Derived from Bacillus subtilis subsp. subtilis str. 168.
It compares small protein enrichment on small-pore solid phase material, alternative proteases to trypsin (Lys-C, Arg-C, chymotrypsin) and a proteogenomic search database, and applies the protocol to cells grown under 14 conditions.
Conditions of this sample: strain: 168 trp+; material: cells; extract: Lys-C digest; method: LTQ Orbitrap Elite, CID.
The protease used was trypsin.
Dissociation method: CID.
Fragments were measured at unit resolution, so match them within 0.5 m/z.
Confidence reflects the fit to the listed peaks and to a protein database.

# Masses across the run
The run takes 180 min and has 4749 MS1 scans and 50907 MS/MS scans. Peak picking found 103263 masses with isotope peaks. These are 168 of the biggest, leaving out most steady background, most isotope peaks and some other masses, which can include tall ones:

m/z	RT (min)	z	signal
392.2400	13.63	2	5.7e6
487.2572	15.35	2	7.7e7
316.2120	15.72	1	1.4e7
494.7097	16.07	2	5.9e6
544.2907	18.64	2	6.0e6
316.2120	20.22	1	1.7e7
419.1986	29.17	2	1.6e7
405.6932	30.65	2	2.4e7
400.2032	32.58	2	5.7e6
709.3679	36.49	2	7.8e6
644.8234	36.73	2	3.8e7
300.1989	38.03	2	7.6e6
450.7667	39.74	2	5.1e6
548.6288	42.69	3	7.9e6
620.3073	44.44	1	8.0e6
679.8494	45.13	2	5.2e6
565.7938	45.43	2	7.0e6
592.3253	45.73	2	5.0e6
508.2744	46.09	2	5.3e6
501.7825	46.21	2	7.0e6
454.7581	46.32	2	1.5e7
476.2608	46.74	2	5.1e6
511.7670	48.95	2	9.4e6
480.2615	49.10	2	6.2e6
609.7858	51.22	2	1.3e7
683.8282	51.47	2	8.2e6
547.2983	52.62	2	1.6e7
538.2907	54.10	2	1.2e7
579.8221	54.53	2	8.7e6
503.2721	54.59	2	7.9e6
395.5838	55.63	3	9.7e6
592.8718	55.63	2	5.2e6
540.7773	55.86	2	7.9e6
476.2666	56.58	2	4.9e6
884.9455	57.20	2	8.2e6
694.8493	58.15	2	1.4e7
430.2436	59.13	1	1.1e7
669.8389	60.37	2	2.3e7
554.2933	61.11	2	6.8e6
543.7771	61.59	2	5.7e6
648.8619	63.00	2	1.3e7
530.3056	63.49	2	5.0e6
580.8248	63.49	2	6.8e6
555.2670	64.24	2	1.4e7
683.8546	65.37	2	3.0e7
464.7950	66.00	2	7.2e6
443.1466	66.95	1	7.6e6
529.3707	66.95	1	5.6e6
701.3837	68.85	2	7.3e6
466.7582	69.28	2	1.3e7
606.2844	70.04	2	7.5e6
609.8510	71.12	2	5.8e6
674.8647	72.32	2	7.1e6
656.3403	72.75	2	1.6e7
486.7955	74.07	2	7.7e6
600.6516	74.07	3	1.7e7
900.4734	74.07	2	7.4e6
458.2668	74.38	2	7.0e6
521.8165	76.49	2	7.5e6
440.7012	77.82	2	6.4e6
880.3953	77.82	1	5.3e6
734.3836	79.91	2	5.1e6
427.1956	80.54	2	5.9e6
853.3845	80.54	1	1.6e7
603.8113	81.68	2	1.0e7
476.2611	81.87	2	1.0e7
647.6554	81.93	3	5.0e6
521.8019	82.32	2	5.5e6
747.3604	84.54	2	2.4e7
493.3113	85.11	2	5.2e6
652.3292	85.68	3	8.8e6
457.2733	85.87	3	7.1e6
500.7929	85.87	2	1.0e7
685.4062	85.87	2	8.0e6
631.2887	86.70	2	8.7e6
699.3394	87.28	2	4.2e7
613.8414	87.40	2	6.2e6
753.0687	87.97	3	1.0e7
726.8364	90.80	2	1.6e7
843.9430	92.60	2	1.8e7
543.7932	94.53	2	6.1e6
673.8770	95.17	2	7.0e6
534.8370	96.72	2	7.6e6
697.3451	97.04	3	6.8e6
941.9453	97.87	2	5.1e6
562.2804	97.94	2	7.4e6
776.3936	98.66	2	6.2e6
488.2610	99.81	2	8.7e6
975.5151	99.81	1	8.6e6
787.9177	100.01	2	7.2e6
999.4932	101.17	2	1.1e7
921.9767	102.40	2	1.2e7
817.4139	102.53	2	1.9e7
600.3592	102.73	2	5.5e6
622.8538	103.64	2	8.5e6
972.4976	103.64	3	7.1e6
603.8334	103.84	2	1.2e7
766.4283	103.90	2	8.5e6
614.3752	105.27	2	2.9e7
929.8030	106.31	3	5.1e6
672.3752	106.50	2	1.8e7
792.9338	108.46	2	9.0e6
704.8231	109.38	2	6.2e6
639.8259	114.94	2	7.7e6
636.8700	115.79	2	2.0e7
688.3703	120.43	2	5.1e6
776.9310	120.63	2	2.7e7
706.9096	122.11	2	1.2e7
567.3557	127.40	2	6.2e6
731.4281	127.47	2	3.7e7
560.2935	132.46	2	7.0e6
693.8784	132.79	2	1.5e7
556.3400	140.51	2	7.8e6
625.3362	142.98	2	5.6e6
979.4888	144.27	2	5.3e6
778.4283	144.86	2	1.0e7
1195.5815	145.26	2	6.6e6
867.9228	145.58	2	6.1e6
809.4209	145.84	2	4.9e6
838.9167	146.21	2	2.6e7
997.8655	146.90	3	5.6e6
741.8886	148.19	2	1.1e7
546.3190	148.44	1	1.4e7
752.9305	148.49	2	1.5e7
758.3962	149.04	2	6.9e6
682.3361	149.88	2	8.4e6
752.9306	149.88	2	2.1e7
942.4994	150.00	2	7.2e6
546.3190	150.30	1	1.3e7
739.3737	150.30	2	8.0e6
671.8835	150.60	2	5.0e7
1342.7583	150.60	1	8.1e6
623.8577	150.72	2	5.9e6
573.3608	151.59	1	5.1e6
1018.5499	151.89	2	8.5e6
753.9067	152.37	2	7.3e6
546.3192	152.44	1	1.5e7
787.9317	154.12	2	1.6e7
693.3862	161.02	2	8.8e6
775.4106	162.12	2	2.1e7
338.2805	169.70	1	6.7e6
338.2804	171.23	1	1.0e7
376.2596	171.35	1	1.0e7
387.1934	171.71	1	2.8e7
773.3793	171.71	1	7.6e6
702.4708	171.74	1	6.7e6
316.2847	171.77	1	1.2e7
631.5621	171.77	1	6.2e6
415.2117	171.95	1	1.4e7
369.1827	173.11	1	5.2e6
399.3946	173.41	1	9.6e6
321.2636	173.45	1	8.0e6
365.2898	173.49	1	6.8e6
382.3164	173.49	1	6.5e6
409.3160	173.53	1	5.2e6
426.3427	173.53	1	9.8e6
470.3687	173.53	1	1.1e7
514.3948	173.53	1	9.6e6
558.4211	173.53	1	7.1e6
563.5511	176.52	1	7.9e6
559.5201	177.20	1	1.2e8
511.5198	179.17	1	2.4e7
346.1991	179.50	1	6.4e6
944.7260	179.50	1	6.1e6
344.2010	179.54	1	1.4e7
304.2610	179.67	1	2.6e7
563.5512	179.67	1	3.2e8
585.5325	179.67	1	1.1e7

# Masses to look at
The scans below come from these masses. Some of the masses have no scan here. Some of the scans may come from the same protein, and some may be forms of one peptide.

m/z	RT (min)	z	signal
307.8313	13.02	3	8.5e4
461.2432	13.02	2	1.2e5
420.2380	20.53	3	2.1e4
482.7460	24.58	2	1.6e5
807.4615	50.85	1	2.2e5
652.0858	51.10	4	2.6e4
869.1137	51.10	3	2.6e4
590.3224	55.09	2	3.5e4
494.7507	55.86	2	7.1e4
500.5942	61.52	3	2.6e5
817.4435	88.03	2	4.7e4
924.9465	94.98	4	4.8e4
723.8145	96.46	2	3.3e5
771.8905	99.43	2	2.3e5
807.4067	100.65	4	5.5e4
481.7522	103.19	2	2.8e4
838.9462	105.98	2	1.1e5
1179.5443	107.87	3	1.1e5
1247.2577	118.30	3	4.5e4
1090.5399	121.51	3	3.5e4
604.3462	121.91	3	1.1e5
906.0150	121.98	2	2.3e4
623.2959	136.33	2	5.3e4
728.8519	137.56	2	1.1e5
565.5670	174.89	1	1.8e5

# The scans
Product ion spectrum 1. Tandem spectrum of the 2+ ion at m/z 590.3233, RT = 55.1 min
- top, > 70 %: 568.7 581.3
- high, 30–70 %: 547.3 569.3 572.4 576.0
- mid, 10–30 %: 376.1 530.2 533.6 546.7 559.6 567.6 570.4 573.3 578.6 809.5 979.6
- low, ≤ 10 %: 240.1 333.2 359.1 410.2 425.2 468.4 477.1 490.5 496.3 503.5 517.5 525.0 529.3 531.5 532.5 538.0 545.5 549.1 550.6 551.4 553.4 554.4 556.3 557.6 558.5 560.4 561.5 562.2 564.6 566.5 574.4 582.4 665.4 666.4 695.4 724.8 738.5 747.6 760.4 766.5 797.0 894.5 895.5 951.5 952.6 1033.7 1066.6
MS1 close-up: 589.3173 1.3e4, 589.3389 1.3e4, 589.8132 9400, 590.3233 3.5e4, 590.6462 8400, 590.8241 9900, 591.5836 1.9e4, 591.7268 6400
Explained peaks: 425.2 = y3 +YDK | 695.4 = y5 +VK[Carbamyl] | 809.5 = y6 +N | 979.6 = y8 +GL | 1066.6 = y9 +S | 1033.7 = b9 | 240.1 = b3-18 | 468.4 = b5-17 | 566.5 = b6-18 | 738.5 = b7-17 | 556.3 = a6 | 581.3 = parent-18^2
Peptide call: LSGLNVK[Carbamyl]YDK
P(correct): 90%
Protein: Penicillin-binding protein 1A/1B (ponA, P39793)

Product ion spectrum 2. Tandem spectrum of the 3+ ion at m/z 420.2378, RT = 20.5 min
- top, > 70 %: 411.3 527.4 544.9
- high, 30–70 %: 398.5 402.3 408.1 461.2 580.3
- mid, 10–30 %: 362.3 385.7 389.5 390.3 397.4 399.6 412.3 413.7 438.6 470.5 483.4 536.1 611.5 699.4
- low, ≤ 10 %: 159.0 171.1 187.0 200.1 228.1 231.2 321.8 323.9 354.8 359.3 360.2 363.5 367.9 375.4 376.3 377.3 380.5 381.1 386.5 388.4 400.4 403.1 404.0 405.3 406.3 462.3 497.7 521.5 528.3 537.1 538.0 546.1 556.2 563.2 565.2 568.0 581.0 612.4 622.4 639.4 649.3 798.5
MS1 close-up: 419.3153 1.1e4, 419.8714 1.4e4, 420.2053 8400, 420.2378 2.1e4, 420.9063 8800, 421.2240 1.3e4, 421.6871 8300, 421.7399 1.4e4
Explained peaks: 362.3 = y3 +SQK | 461.2 = y4 +V | 231.2 = y4^2 | 544.9 = y10^2 | 580.3 = y11^2 +A | 171.1 = b2 +VA | 398.5 = b4 +VK | 321.8 = b6^2 +DE | 699.4 = b7 +G | 798.5 = b8 +V | 462.3 = y4 isotope
Peptide call: VAVKDEGVVSQK
P(correct): 98%
Protein: Penicillin-binding protein 1A/1B (ponA, P39793)

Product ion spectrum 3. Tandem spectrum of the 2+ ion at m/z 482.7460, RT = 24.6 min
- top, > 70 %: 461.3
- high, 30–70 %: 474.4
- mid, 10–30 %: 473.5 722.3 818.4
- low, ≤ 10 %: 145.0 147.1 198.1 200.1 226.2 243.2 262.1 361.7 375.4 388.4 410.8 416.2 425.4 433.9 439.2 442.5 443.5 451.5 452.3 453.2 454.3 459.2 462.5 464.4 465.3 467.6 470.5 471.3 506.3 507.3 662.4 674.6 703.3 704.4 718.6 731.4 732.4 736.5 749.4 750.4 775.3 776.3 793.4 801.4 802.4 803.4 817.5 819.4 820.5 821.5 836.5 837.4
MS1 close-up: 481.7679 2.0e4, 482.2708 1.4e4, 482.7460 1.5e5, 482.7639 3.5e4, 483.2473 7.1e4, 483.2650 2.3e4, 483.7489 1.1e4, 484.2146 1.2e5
Explained peaks: 147.1 = y1 +K | 262.1 = y2 +D | 506.3 = y4 +PF | 749.4 = y6 +SR | 375.4 = y6^2 | 410.8 = y7^2 +A | 459.2 = b4 | 703.3 = b6 +PF | 818.4 = b7 +D | 731.4 = y6-18 | 802.4 = y7-18 | 801.4 = b7-17 | 473.5 = parent-18^2 | 507.3 = y4 isotope | 704.4 = b6 isotope | 750.4 = y6 isotope | 819.4 = b7 isotope
Peptide call: [Carbamyl]-TASRPFDK
P(correct): 85%
Protein: 3-oxoacyl-[acyl-carrier-protein] synthase 2 (fabF, O34340)

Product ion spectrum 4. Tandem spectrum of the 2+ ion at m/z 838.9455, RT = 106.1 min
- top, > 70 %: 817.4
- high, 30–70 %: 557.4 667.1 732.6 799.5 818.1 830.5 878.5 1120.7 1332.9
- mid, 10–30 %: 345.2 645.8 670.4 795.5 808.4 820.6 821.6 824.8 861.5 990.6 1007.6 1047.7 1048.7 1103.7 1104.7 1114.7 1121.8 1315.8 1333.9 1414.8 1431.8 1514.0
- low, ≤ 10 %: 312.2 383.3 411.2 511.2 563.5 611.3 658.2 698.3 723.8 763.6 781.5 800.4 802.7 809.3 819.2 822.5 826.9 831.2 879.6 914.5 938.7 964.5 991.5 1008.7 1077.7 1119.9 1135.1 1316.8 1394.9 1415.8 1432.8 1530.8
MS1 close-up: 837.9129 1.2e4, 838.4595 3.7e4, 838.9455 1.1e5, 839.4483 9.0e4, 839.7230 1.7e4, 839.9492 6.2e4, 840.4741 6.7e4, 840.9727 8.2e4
Explained peaks: 345.2 = y3 +VVK | 557.4 = y5 +PD | 670.4 = y6 +I | 799.5 = y7 +E | 914.5 = y8 +D | 1114.7 = y10 +SI | 563.5 = b4 | 763.6 = b6 +SI | 878.5 = b7 +D | 1007.6 = b8 +E | 1120.7 = b9 +I | 1332.9 = b11 +PD | 667.1 = b11^2 | 1431.8 = b12 +V | 1530.8 = b13 +V | 781.5 = y7-18 | 861.5 = b7-17 | 990.6 = b8-17 | 1103.7 = b9-17 | 1315.8 = b11-17 | 1414.8 = b12-17 | 800.4 = y7 isotope | 879.6 = b7 isotope | 991.5 = b8-17 isotope | 1008.7 = b8 isotope | 1104.7 = b9-17 isotope | 1121.8 = b9 isotope | 1316.8 = b11-17 isotope | 1333.9 = b11 isotope | 1415.8 = b12-17 isotope | 1432.8 = b12 isotope
Peptide call: [Carbamyl]-RTYVSIDEIPDVVK
P(correct): 40%
Protein: Penicillin-binding protein 1A/1B (ponA, P39793), if the peptide is right

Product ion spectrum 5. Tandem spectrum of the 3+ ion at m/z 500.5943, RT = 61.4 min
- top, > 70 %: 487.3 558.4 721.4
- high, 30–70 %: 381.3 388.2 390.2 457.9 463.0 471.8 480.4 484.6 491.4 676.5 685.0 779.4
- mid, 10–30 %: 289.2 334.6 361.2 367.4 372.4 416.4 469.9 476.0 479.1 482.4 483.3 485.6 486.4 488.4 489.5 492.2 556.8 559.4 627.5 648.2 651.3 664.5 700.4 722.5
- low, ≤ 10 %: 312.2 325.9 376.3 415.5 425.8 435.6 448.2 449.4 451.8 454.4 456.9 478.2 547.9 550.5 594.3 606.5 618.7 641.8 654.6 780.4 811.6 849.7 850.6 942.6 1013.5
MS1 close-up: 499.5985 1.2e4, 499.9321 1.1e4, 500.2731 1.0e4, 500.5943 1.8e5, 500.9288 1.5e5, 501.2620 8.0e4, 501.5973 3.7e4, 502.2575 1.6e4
Explained peaks: 289.2 = y3 +AAK | 388.2 = y4 +V | 487.3 = y5 +V | 558.4 = y6 +A | 721.4 = y7 +Y | 361.2 = y7^2 | 476.0 = y9^2 +TQ | 627.5 = y11^2 +RF | 685.0 = y12^2 +D | 651.3 = b5 | 779.4 = b6 +Q | 390.2 = b6^2 | 942.6 = b7 +Y | 471.8 = b7^2 | 1013.5 = b8 +A | 556.8 = b9^2 +V | 606.5 = b10^2 +V | 641.8 = b11^2 +A | 381.3 = b6-18^2 | 463.0 = b7-18^2 | 547.9 = b9-18^2 | 488.4 = y5 isotope | 559.4 = y6 isotope | 722.5 = y7 isotope | 780.4 = b6 isotope
Peptide call: MDRFTQYAVVAAK
P(correct): 99%
Protein: 3-oxoacyl-[acyl-carrier-protein] synthase 2 (fabF, O34340)

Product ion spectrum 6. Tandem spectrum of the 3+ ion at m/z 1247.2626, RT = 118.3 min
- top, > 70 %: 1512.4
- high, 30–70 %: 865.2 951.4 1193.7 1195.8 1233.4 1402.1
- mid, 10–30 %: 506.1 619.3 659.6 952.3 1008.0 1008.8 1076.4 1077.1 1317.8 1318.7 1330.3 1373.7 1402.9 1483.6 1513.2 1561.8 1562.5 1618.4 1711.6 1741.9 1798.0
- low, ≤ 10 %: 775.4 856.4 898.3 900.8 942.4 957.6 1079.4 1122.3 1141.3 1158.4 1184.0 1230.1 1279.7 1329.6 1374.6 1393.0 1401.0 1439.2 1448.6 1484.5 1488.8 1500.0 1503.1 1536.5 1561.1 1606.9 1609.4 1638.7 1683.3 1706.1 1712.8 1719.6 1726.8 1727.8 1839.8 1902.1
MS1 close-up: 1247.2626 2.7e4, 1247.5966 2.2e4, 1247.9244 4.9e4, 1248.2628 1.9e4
Explained peaks: 1317.8 = y13 | 659.6 = y13^2 | 865.2 = y17^2 | 900.8 = y18^2 +A | 951.4 = y19^2 +T | 1076.4 = y21^2 +HI | 1329.6 = y26^2 | 1402.1 = y28^2 +GS | 1483.6 = y29^2 +Y | 1561.1 = y31^2 +VG | 1141.3 = y34^3 +GEI | 506.1 = b4 | 619.3 = b5 +I | 775.4 = b7 +VG | 1726.8 = b16 | 1839.8 = b17 +I | 1008.0 = y20^2 or b30^3 | 1318.7 = y13 isotope | 1727.8 = b16 isotope
Peptide call: [Carbamyl]-IYGEIVGYGSTGDAYHITAPAQDGEGGARAMQEAIK
P(correct): 40%
Protein: 3-oxoacyl-[acyl-carrier-protein] synthase 2 (fabF, O34340), if the peptide is right

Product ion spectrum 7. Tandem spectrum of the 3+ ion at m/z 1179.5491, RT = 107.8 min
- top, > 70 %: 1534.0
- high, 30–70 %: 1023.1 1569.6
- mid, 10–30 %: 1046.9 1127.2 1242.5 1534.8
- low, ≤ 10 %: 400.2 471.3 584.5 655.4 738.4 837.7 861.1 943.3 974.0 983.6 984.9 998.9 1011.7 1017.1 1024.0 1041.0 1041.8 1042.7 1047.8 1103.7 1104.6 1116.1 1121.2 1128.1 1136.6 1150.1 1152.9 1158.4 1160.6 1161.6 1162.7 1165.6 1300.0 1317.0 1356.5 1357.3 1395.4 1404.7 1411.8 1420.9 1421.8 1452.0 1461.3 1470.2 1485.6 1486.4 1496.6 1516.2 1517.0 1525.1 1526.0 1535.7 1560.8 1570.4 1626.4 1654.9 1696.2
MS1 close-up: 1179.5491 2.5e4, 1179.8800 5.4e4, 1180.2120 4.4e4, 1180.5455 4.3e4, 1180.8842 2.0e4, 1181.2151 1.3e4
Explained peaks: 983.6 = y8 | 1011.7 = y17^2 | 1160.6 = y20^2 +INA | 1242.5 = y21^2 +Y | 1300.0 = y22^2 +D | 1356.5 = y23^2 +I | 1420.9 = y24^2 +E | 1485.6 = y25^2 +E | 1534.0 = y26^2 +P | 1023.1 = y26^3 | 1569.6 = y27^2 +A | 1127.2 = y30^3 +AGI | 400.2 = b4 | 471.3 = b5 +A | 1411.8 = y24-18^2 | 1046.9 = y18^2 or y27^3
Peptide call: [Carbamyl]-DAGIAPEEIDYINAHGTSTYYNDKYETMAIK
P(correct): 75%
Protein: 3-oxoacyl-[acyl-carrier-protein] synthase 2 (fabF, O34340), if the peptide is right

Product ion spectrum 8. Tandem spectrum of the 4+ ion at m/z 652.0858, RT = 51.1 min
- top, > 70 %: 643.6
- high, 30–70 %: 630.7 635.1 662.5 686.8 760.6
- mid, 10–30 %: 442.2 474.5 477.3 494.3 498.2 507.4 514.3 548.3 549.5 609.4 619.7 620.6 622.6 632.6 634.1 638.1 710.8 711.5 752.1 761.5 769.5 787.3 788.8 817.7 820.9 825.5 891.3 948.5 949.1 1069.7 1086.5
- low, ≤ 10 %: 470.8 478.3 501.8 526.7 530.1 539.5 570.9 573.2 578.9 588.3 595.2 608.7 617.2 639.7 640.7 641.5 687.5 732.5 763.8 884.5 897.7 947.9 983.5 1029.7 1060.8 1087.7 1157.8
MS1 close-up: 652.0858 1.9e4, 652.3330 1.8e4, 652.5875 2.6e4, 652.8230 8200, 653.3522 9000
Explained peaks: 477.3 = y4 | 548.3 = y5 +A | 711.5 = y6 +Y | 825.5 = y7 +N | 1086.5 = y10 +GGF | 662.5 = b13^2 | 760.6 = b15^2 +PV | 817.7 = b17^2 +GG | 891.3 = b18^2 +F | 686.8 = b20^3 +NY | 609.4 = b6-18 | 710.8 = b14^2 or b21^3 | 769.5 = a8 or y22^3 | 1087.7 = y10 isotope
Peptide call: NGEVRAIGAGRNQPVGGFNYATQTK
P(correct): 99%
Protein: Penicillin-binding protein 1A/1B (ponA, P39793)

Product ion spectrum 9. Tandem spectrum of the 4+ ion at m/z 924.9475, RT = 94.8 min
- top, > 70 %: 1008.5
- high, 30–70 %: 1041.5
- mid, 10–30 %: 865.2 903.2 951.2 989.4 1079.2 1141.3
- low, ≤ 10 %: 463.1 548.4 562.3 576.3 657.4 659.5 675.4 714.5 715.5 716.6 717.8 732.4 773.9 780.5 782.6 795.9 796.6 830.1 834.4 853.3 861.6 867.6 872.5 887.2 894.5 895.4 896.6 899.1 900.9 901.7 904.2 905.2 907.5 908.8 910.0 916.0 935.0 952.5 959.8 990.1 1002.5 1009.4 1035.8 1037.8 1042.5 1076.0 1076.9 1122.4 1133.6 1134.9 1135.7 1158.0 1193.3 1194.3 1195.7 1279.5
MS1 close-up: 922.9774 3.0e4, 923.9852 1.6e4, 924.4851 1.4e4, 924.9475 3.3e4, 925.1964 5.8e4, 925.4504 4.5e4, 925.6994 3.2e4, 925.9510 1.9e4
Explained peaks: 865.2 = y17^2 | 951.2 = y19^2 +TA | 1076.0 = y21^2 +HI | 1193.3 = y23^2 +AY | 989.4 = y29^3 | 1008.5 = y30^3 +G | 1041.5 = y31^3 +V | 1079.2 = y32^3 +I | 463.1 = b4 | 576.3 = b5 +I | 675.4 = b6 +V | 895.4 = b8 +GY
Peptide call: IYGEIVGYGSTGDAYHITAPAQDGEGGARAMQEAIK
P(correct): 99%
Protein: 3-oxoacyl-[acyl-carrier-protein] synthase 2 (fabF, O34340)

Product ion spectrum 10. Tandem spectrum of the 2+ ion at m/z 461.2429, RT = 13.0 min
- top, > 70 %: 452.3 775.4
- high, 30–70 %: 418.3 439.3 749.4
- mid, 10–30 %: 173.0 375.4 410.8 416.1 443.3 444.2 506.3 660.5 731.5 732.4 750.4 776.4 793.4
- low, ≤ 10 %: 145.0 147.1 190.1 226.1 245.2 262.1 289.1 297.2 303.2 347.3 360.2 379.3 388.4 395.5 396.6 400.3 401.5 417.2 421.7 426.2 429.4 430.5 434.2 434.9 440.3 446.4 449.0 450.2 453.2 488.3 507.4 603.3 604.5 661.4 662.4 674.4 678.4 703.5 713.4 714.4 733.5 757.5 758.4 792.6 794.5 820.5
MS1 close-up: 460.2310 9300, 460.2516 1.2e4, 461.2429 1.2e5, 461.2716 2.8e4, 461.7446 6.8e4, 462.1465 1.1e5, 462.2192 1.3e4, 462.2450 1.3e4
Against scan 3, the neutral mass is about 43.01 Da lighter. The peaks in common include that scan's y1, y2, y4, y6, y6^2 and y7^2. Moved by the same mass: that scan's b4 to 416.1, b6 to 660.5, b7 to 775.4.
Explained peaks: 147.1 = y1 +K | 262.1 = y2 +D | 506.3 = y4 +PF | 749.4 = y6 +SR | 375.4 = y6^2 | 410.8 = y7^2 +A | 173.0 = b2 +TA | 416.1 = b4 +SR | 660.5 = b6 +PF | 775.4 = b7 +D | 488.3 = y4-18 | 731.5 = y6-18 | 145.0 = a2 | 452.3 = parent-18^2 | 417.2 = b4 isotope | 507.4 = y4 isotope | 661.4 = b6 isotope | 750.4 = y6 isotope | 776.4 = b7 isotope
Peptide call: TASRPFDK
P(correct): 99%
Protein: 3-oxoacyl-[acyl-carrier-protein] synthase 2 (fabF, O34340)

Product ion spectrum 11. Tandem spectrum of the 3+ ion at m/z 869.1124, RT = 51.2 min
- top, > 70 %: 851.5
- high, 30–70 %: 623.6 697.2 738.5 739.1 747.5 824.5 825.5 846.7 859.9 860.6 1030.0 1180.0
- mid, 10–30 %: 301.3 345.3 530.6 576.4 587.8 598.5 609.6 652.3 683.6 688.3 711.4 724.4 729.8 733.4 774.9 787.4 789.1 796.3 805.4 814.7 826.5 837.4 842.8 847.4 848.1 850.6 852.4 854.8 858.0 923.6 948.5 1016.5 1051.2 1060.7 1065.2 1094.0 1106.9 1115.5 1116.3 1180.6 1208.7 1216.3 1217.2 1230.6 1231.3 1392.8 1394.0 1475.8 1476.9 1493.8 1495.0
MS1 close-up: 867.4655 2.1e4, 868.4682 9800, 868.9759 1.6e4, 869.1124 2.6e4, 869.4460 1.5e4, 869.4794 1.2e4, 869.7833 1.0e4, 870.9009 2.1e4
Explained peaks: 711.4 = y6 | 825.5 = y7 +N | 301.3 = b3 +NGE | 598.5 = b12^2 | 789.1 = b16^2 | 948.5 = b19^2 +GFN | 1030.0 = b20^2 +Y | 1065.2 = b21^2 +A | 1115.5 = b22^2 +T | 1180.0 = b23^2 +Q | 860.6 = y16-18^2 | 851.5 = b9-17 | 852.4 = b9-17 isotope
Peptide call: NGEVRAIGAGRNQPVGGFNYATQTK
P(correct): 90%
Protein: Penicillin-binding protein 1A/1B (ponA, P39793)

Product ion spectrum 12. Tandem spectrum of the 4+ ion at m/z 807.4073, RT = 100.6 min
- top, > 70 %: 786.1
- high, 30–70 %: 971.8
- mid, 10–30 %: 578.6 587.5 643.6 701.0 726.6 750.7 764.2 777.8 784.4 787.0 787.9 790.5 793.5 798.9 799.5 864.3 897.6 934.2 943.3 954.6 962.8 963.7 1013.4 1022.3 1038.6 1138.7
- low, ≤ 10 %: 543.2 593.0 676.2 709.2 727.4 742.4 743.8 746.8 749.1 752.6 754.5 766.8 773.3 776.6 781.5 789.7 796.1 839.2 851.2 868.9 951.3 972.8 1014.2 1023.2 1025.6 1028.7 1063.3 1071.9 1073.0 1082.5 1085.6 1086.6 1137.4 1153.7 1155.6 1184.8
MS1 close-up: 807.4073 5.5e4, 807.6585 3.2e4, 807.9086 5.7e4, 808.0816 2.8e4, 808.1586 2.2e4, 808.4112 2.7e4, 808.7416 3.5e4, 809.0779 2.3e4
Explained peaks: 799.5 = y15^2 | 864.3 = y16^2 +E | 943.3 = y18^2 +GT | 971.8 = y19^2 +G | 1022.3 = y20^2 +T | 1071.9 = y21^2 +V | 1137.4 = y22^2 +M | 954.6 = b9 | 1085.6 = b10 +M | 593.0 = b11^2 +V | 643.6 = b12^2 +T | 851.2 = b17^2
Peptide call: VIQRGDADVMVTGGTEAPLTRMSFAGFSANK
P(correct): 90%
Protein: 3-oxoacyl-[acyl-carrier-protein] synthase 2 (fabF, O34340)

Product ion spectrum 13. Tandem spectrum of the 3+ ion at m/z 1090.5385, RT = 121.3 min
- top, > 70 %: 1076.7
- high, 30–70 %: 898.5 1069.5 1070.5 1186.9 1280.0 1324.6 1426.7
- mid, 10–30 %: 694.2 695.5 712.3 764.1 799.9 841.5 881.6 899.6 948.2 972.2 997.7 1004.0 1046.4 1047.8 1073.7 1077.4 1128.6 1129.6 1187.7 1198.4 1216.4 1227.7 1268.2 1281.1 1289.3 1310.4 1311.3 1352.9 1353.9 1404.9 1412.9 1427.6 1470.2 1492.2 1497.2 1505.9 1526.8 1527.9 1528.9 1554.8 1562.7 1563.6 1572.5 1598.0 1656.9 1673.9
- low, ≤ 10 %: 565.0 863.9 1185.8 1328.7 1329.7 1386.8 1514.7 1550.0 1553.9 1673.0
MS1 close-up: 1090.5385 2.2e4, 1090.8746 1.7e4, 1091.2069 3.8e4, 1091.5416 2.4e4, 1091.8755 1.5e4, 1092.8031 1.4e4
Explained peaks: -
Peptide call: no peptide assigned

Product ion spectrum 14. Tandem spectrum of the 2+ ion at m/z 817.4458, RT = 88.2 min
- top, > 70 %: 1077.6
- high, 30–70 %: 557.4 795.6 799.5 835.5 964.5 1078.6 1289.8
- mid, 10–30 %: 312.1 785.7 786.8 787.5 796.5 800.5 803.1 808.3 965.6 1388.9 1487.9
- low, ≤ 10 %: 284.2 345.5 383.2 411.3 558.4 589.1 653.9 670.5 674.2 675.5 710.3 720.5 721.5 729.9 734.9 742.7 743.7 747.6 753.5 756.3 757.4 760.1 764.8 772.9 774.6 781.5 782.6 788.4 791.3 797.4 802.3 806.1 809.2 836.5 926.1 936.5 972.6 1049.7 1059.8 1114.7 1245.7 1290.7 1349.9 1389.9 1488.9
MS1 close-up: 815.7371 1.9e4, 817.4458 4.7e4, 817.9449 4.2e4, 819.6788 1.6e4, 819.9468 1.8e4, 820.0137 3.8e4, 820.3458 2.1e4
Explained peaks: 345.5 = y3 +VVK | 557.4 = y5 +PD | 670.5 = y6 +I | 799.5 = y7 +E | 1114.7 = y10 +SID | 720.5 = b6 | 835.5 = b7 +D | 964.5 = b8 +E | 1077.6 = b9 +I | 1289.8 = b11 +PD | 1388.9 = b12 +V | 1487.9 = b13 +V | 781.5 = y7-18 | 782.6 = y7-17 | 936.5 = a8 | 808.3 = parent-18^2 | 558.4 = y5 isotope | 721.5 = b6 isotope | 800.5 = y7 isotope | 836.5 = b7 isotope | 965.6 = b8 isotope | 1078.6 = b9 isotope | 1290.7 = b11 isotope | 1389.9 = b12 isotope | 1488.9 = b13 isotope
Peptide call: RTYVSIDEIPDVVK
P(correct): 99%
Protein: Penicillin-binding protein 1A/1B (ponA, P39793)

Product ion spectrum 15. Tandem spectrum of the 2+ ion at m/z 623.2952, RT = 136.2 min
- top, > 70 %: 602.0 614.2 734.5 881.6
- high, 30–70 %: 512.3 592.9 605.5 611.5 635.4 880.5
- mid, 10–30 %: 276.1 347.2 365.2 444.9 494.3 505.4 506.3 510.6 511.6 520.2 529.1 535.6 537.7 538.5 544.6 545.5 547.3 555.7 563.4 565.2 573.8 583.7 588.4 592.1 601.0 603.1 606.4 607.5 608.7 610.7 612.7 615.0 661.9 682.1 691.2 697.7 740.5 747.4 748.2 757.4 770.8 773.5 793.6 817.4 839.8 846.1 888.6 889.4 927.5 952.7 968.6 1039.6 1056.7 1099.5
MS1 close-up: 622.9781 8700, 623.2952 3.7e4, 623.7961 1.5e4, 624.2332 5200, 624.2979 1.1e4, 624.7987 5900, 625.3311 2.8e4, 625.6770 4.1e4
Explained peaks: 506.3 = y4 | 635.4 = y5 +E | 734.5 = y6 +V | 881.6 = y7 +F | 952.7 = y8 +A | 1039.6 = y9 +S | 365.2 = b3 +[Carbamyl]-YSA | 512.3 = b4 +F | 611.5 = b5 +V | 740.5 = b6 +E | 968.6 = b8 +EV | 1099.5 = b9 +M | 276.1 = b2-18 | 347.2 = b3-18 | 494.3 = b4-18 | 614.2 = parent-18^2 | 612.7 = b5 isotope
Peptide call: [Carbamyl]-YSAFVEEVMK
P(correct): 90%
Protein: Penicillin-binding protein 1A/1B (ponA, P39793)

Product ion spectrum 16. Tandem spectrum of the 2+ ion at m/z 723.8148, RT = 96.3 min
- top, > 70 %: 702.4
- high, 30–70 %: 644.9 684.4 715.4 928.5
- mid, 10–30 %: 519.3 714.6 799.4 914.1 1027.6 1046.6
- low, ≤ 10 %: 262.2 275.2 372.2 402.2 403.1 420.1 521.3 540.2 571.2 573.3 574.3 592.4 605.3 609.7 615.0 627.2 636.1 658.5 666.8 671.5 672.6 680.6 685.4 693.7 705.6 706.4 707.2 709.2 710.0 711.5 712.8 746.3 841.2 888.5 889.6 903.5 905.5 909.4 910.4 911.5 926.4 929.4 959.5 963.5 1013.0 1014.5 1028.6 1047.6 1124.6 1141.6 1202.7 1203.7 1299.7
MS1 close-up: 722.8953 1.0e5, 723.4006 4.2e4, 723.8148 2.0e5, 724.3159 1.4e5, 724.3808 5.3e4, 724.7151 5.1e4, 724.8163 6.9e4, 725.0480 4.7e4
Explained peaks: 275.2 = y2 +KK | 521.3 = y4 +MD | 684.4 = y5 +Y | 799.4 = y6 +D | 928.5 = y7 +E | 1027.6 = y8 +V | 1141.6 = y9 +N | 644.9 = y10^2 +F | 420.1 = b3 +[Carbamyl]-DFN | 519.3 = b4 +V | 926.4 = b7 +EDY | 372.2 = y3-18 | 910.4 = y7-18 | 1124.6 = y9-17 | 402.2 = b3-18 | 403.1 = b3-17 | 746.3 = b6-17 | 909.4 = b7-17 | 714.6 = parent-18^2 | 685.4 = y5 isotope | 929.4 = y7 isotope | 1028.6 = y8 isotope
Peptide call: [Carbamyl]-DFNVEDYMDKK
P(correct): 75%
Protein: 3-oxoacyl-[acyl-carrier-protein] synthase 2 (fabF, O34340), if the peptide is right

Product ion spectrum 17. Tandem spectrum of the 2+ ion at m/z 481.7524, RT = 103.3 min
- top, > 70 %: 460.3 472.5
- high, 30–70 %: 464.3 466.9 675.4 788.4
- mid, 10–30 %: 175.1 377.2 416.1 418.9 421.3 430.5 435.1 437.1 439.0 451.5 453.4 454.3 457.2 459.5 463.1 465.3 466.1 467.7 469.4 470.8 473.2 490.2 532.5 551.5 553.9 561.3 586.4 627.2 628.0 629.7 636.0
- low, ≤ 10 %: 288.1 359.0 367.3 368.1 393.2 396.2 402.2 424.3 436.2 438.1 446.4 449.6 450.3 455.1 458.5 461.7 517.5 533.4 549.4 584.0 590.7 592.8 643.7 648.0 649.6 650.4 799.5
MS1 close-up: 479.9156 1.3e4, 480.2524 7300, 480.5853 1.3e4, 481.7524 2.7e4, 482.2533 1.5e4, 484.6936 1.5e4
Explained peaks: 377.2 = y3 +TEK | 490.2 = y4 +L | 561.3 = y5 +A | 675.4 = y6 +N | 788.4 = y7 +L | 175.1 = b1 +[Carbamyl]-M | 288.1 = b2 +L | 402.2 = b3 +N | 473.2 = b4 +A | 586.4 = b5 +L | 799.5 = b7-17 | 472.5 = parent-18^2
Peptide call: [Carbamyl]-MLNALTEK
P(correct): 85%
Protein: Cytochrome c oxidase subunit 1 (ctaD, P24010)

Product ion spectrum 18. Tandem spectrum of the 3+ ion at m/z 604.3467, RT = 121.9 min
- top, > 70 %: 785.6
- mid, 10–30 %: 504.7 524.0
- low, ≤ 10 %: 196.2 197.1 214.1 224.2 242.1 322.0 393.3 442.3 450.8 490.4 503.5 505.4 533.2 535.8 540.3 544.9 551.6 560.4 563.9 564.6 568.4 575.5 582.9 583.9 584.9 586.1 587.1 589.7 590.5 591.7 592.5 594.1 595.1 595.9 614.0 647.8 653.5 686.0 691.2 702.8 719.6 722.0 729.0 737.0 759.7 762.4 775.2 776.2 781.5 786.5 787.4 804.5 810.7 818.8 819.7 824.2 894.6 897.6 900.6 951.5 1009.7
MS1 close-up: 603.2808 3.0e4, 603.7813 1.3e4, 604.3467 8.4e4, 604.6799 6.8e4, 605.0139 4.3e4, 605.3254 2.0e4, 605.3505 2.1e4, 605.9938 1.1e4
Explained peaks: 575.5 = y4 | 785.6 = y6 +PL | 393.3 = y6^2 | 900.6 = y7 +D | 614.0 = y10^2 +RGL | 737.0 = y12^2 +FV | 524.0 = y13^3 +P | 224.2 = b2-18 | 504.7 = b9-18^2 | 786.5 = y6 isotope
Peptide call: QLPFVRGLDPLWIEK
P(correct): 99%
Protein: Cytochrome c oxidase subunit 1 (ctaD, P24010)

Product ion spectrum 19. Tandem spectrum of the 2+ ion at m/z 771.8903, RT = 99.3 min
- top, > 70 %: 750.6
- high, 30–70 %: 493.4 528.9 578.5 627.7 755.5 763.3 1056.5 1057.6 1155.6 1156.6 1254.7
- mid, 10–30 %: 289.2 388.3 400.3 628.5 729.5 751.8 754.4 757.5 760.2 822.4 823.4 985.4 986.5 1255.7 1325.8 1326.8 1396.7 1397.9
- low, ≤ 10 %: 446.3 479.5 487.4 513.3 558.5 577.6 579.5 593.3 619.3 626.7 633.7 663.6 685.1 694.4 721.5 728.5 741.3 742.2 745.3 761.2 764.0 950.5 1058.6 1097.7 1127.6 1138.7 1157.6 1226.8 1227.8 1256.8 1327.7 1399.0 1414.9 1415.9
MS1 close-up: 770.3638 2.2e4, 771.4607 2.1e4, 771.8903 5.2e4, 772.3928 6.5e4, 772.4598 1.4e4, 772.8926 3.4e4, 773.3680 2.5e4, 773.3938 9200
Against scan 5, this peptide measures about 43.00 Da heavier. Recurring here: that scan's y3, y4, y5, y6, y7, y11^2 and y12^2. Moved by the same mass, divided by the ion's charge: that scan's b5 to 694.4, b6 to 822.4, b7 to 985.4, b7^2 to 493.4, b8 to 1056.5.
Explained peaks: 289.2 = y3 +AAK | 388.3 = y4 +V | 487.4 = y5 +V | 558.5 = y6 +A | 721.5 = y7 +Y | 950.5 = y9 +TQ | 1097.7 = y10 +F | 627.7 = y11^2 +R | 685.1 = y12^2 +D | 446.3 = b3 +[Carbamyl]-MDR | 593.3 = b4 +F | 694.4 = b5 +T | 822.4 = b6 +Q | 985.4 = b7 +Y | 493.4 = b7^2 | 1056.5 = b8 +A | 528.9 = b8^2 | 1155.6 = b9 +V | 578.5 = b9^2 | 1254.7 = b10 +V | 1325.8 = b11 +A | 1396.7 = b12 +A | 1138.7 = b9-17 | 1127.6 = a9 | 1226.8 = a10 | 763.3 = parent-18^2 | 823.4 = b6 isotope | 986.5 = b7 isotope | 1057.6 = b8 isotope | 1156.6 = b9 isotope | 1255.7 = b10 isotope | 1326.8 = b11 isotope | 1397.9 = b12 isotope
Peptide call: [Carbamyl]-MDRFTQYAVVAAK
P(correct): 75%
Protein: 3-oxoacyl-[acyl-carrier-protein] synthase 2 (fabF, O34340), if the peptide is right

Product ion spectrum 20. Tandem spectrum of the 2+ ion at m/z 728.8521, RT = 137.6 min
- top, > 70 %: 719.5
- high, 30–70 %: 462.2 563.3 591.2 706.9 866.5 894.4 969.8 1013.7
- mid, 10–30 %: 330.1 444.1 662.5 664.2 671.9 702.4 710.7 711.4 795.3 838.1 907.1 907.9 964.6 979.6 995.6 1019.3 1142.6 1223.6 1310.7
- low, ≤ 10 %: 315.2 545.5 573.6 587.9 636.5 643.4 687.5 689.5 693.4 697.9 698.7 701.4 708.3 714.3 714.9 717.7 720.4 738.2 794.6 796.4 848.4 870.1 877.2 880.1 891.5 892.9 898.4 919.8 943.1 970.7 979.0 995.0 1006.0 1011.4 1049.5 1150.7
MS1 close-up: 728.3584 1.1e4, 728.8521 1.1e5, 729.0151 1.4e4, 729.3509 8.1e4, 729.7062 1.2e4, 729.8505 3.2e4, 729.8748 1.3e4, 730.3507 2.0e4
Explained peaks: 462.2 = y4 | 563.3 = y5 +T | 662.5 = y6 +V | 719.5 = y7 +G | 866.5 = y8 +F | 1013.7 = y9 +F | 1142.6 = y10 +E | 636.5 = y11^2 +E | 671.9 = y12^2 +A | 315.2 = b3 +[Carbamyl]-AAE | 444.1 = b4 +E | 591.2 = b5 +F | 738.2 = b6 +F | 795.3 = b7 +G | 894.4 = b8 +V | 1223.6 = b11 +TDL | 1310.7 = b12 +S | 330.1 = y3-17 | 701.4 = y7-18 | 702.4 = y7-17 | 848.4 = y8-18 | 995.6 = b9 or y9-18 | 796.4 = b7 isotope
Peptide call: [Carbamyl]-AAEEFFGVTDLSK
P(correct): 90%
Protein: Penicillin-binding protein 1A/1B (ponA, P39793)

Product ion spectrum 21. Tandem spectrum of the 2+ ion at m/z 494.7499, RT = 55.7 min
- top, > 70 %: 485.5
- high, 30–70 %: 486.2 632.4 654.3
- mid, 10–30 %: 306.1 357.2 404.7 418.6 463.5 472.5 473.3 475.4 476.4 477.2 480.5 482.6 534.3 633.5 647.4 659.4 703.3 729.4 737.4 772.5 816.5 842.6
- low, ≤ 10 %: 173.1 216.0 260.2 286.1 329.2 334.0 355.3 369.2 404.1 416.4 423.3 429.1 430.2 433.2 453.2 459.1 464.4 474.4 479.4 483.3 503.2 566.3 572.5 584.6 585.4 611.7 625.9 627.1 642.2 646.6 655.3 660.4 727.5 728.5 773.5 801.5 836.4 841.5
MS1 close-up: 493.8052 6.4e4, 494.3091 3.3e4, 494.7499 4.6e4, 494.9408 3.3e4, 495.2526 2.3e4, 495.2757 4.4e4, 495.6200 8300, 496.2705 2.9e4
Explained peaks: 404.1 = y4 | 503.2 = y5 +V | 632.4 = y6 +E | 703.3 = y7 +A | 816.5 = y8 +I | 173.1 = b1 +[Carbamyl]-E | 286.1 = b2 +I | 357.2 = b3 +A | 642.2 = b6 +EVG | 842.6 = b8 +AE | 485.5 = parent-18^2 | 633.5 = y6 isotope
Peptide call: [Carbamyl]-EIAEVGAEK
P(correct): 90%
Protein: Penicillin-binding protein 1A/1B (ponA, P39793)

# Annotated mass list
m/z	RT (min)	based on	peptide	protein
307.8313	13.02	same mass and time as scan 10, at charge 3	TASRPFDK	fabF
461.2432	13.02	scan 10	TASRPFDK	fabF
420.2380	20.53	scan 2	VAVKDEGVVSQK	ponA
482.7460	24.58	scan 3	[Carbamyl]-TASRPFDK	fabF
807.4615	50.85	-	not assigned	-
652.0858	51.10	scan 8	NGEVRAIGAGRNQPVGGFNYATQTK	ponA
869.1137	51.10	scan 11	NGEVRAIGAGRNQPVGGFNYATQTK	ponA
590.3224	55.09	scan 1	LSGLNVK[Carbamyl]YDK	ponA
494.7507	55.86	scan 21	[Carbamyl]-EIAEVGAEK	ponA
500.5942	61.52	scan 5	MDRFTQYAVVAAK	fabF
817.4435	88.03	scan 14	RTYVSIDEIPDVVK	ponA
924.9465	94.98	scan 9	IYGEIVGYGSTGDAYHITAPAQDGEGGARAMQEAIK	fabF
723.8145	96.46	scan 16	[Carbamyl]-DFNVEDYMDKK (uncertain)	fabF, if the peptide is right
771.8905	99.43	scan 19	[Carbamyl]-MDRFTQYAVVAAK (uncertain)	fabF, if the peptide is right
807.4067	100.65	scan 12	VIQRGDADVMVTGGTEAPLTRMSFAGFSANK	fabF
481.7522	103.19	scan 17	[Carbamyl]-MLNALTEK	ctaD
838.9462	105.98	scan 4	[Carbamyl]-RTYVSIDEIPDVVK (only a guess)	ponA, if the peptide is right
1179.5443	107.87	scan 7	[Carbamyl]-DAGIAPEEIDYINAHGTSTYYNDKYETMAIK (uncertain)	fabF, if the peptide is right
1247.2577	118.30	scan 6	[Carbamyl]-IYGEIVGYGSTGDAYHITAPAQDGEGGARAMQEAIK (only a guess)	fabF, if the peptide is right
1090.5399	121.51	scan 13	not assigned	-
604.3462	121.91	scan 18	QLPFVRGLDPLWIEK	ctaD
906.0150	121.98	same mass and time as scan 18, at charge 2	QLPFVRGLDPLWIEK	ctaD
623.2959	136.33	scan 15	[Carbamyl]-YSAFVEEVMK	ponA
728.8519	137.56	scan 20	[Carbamyl]-AAEEFFGVTDLSK	ponA
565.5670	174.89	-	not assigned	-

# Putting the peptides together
- Scans 1, 2, 8, 11, 14, 15, 20 and 21: 7 peptides of Penicillin-binding protein 1A/1B (ponA, P39793). These scans cover residues 86-108, 208-220, 276-287, 297-306, 361-385 and 709-718 of its 914 residues. Scan 4 may belong here too.
- Scans 3, 5, 9, 10 and 12: 4 peptides of 3-oxoacyl-[acyl-carrier-protein] synthase 2 (fabF, O34340). These scans cover residues 71-83, 177-207, 217-224 and 253-288 of its 413 residues. Scans 6, 7, 16 and 19 may belong here too.
- Scans 17 and 18: 2 peptides of Cytochrome c oxidase subunit 1 (ctaD, P24010). These scans cover residues 1-8 and 518-532 of its 622 residues.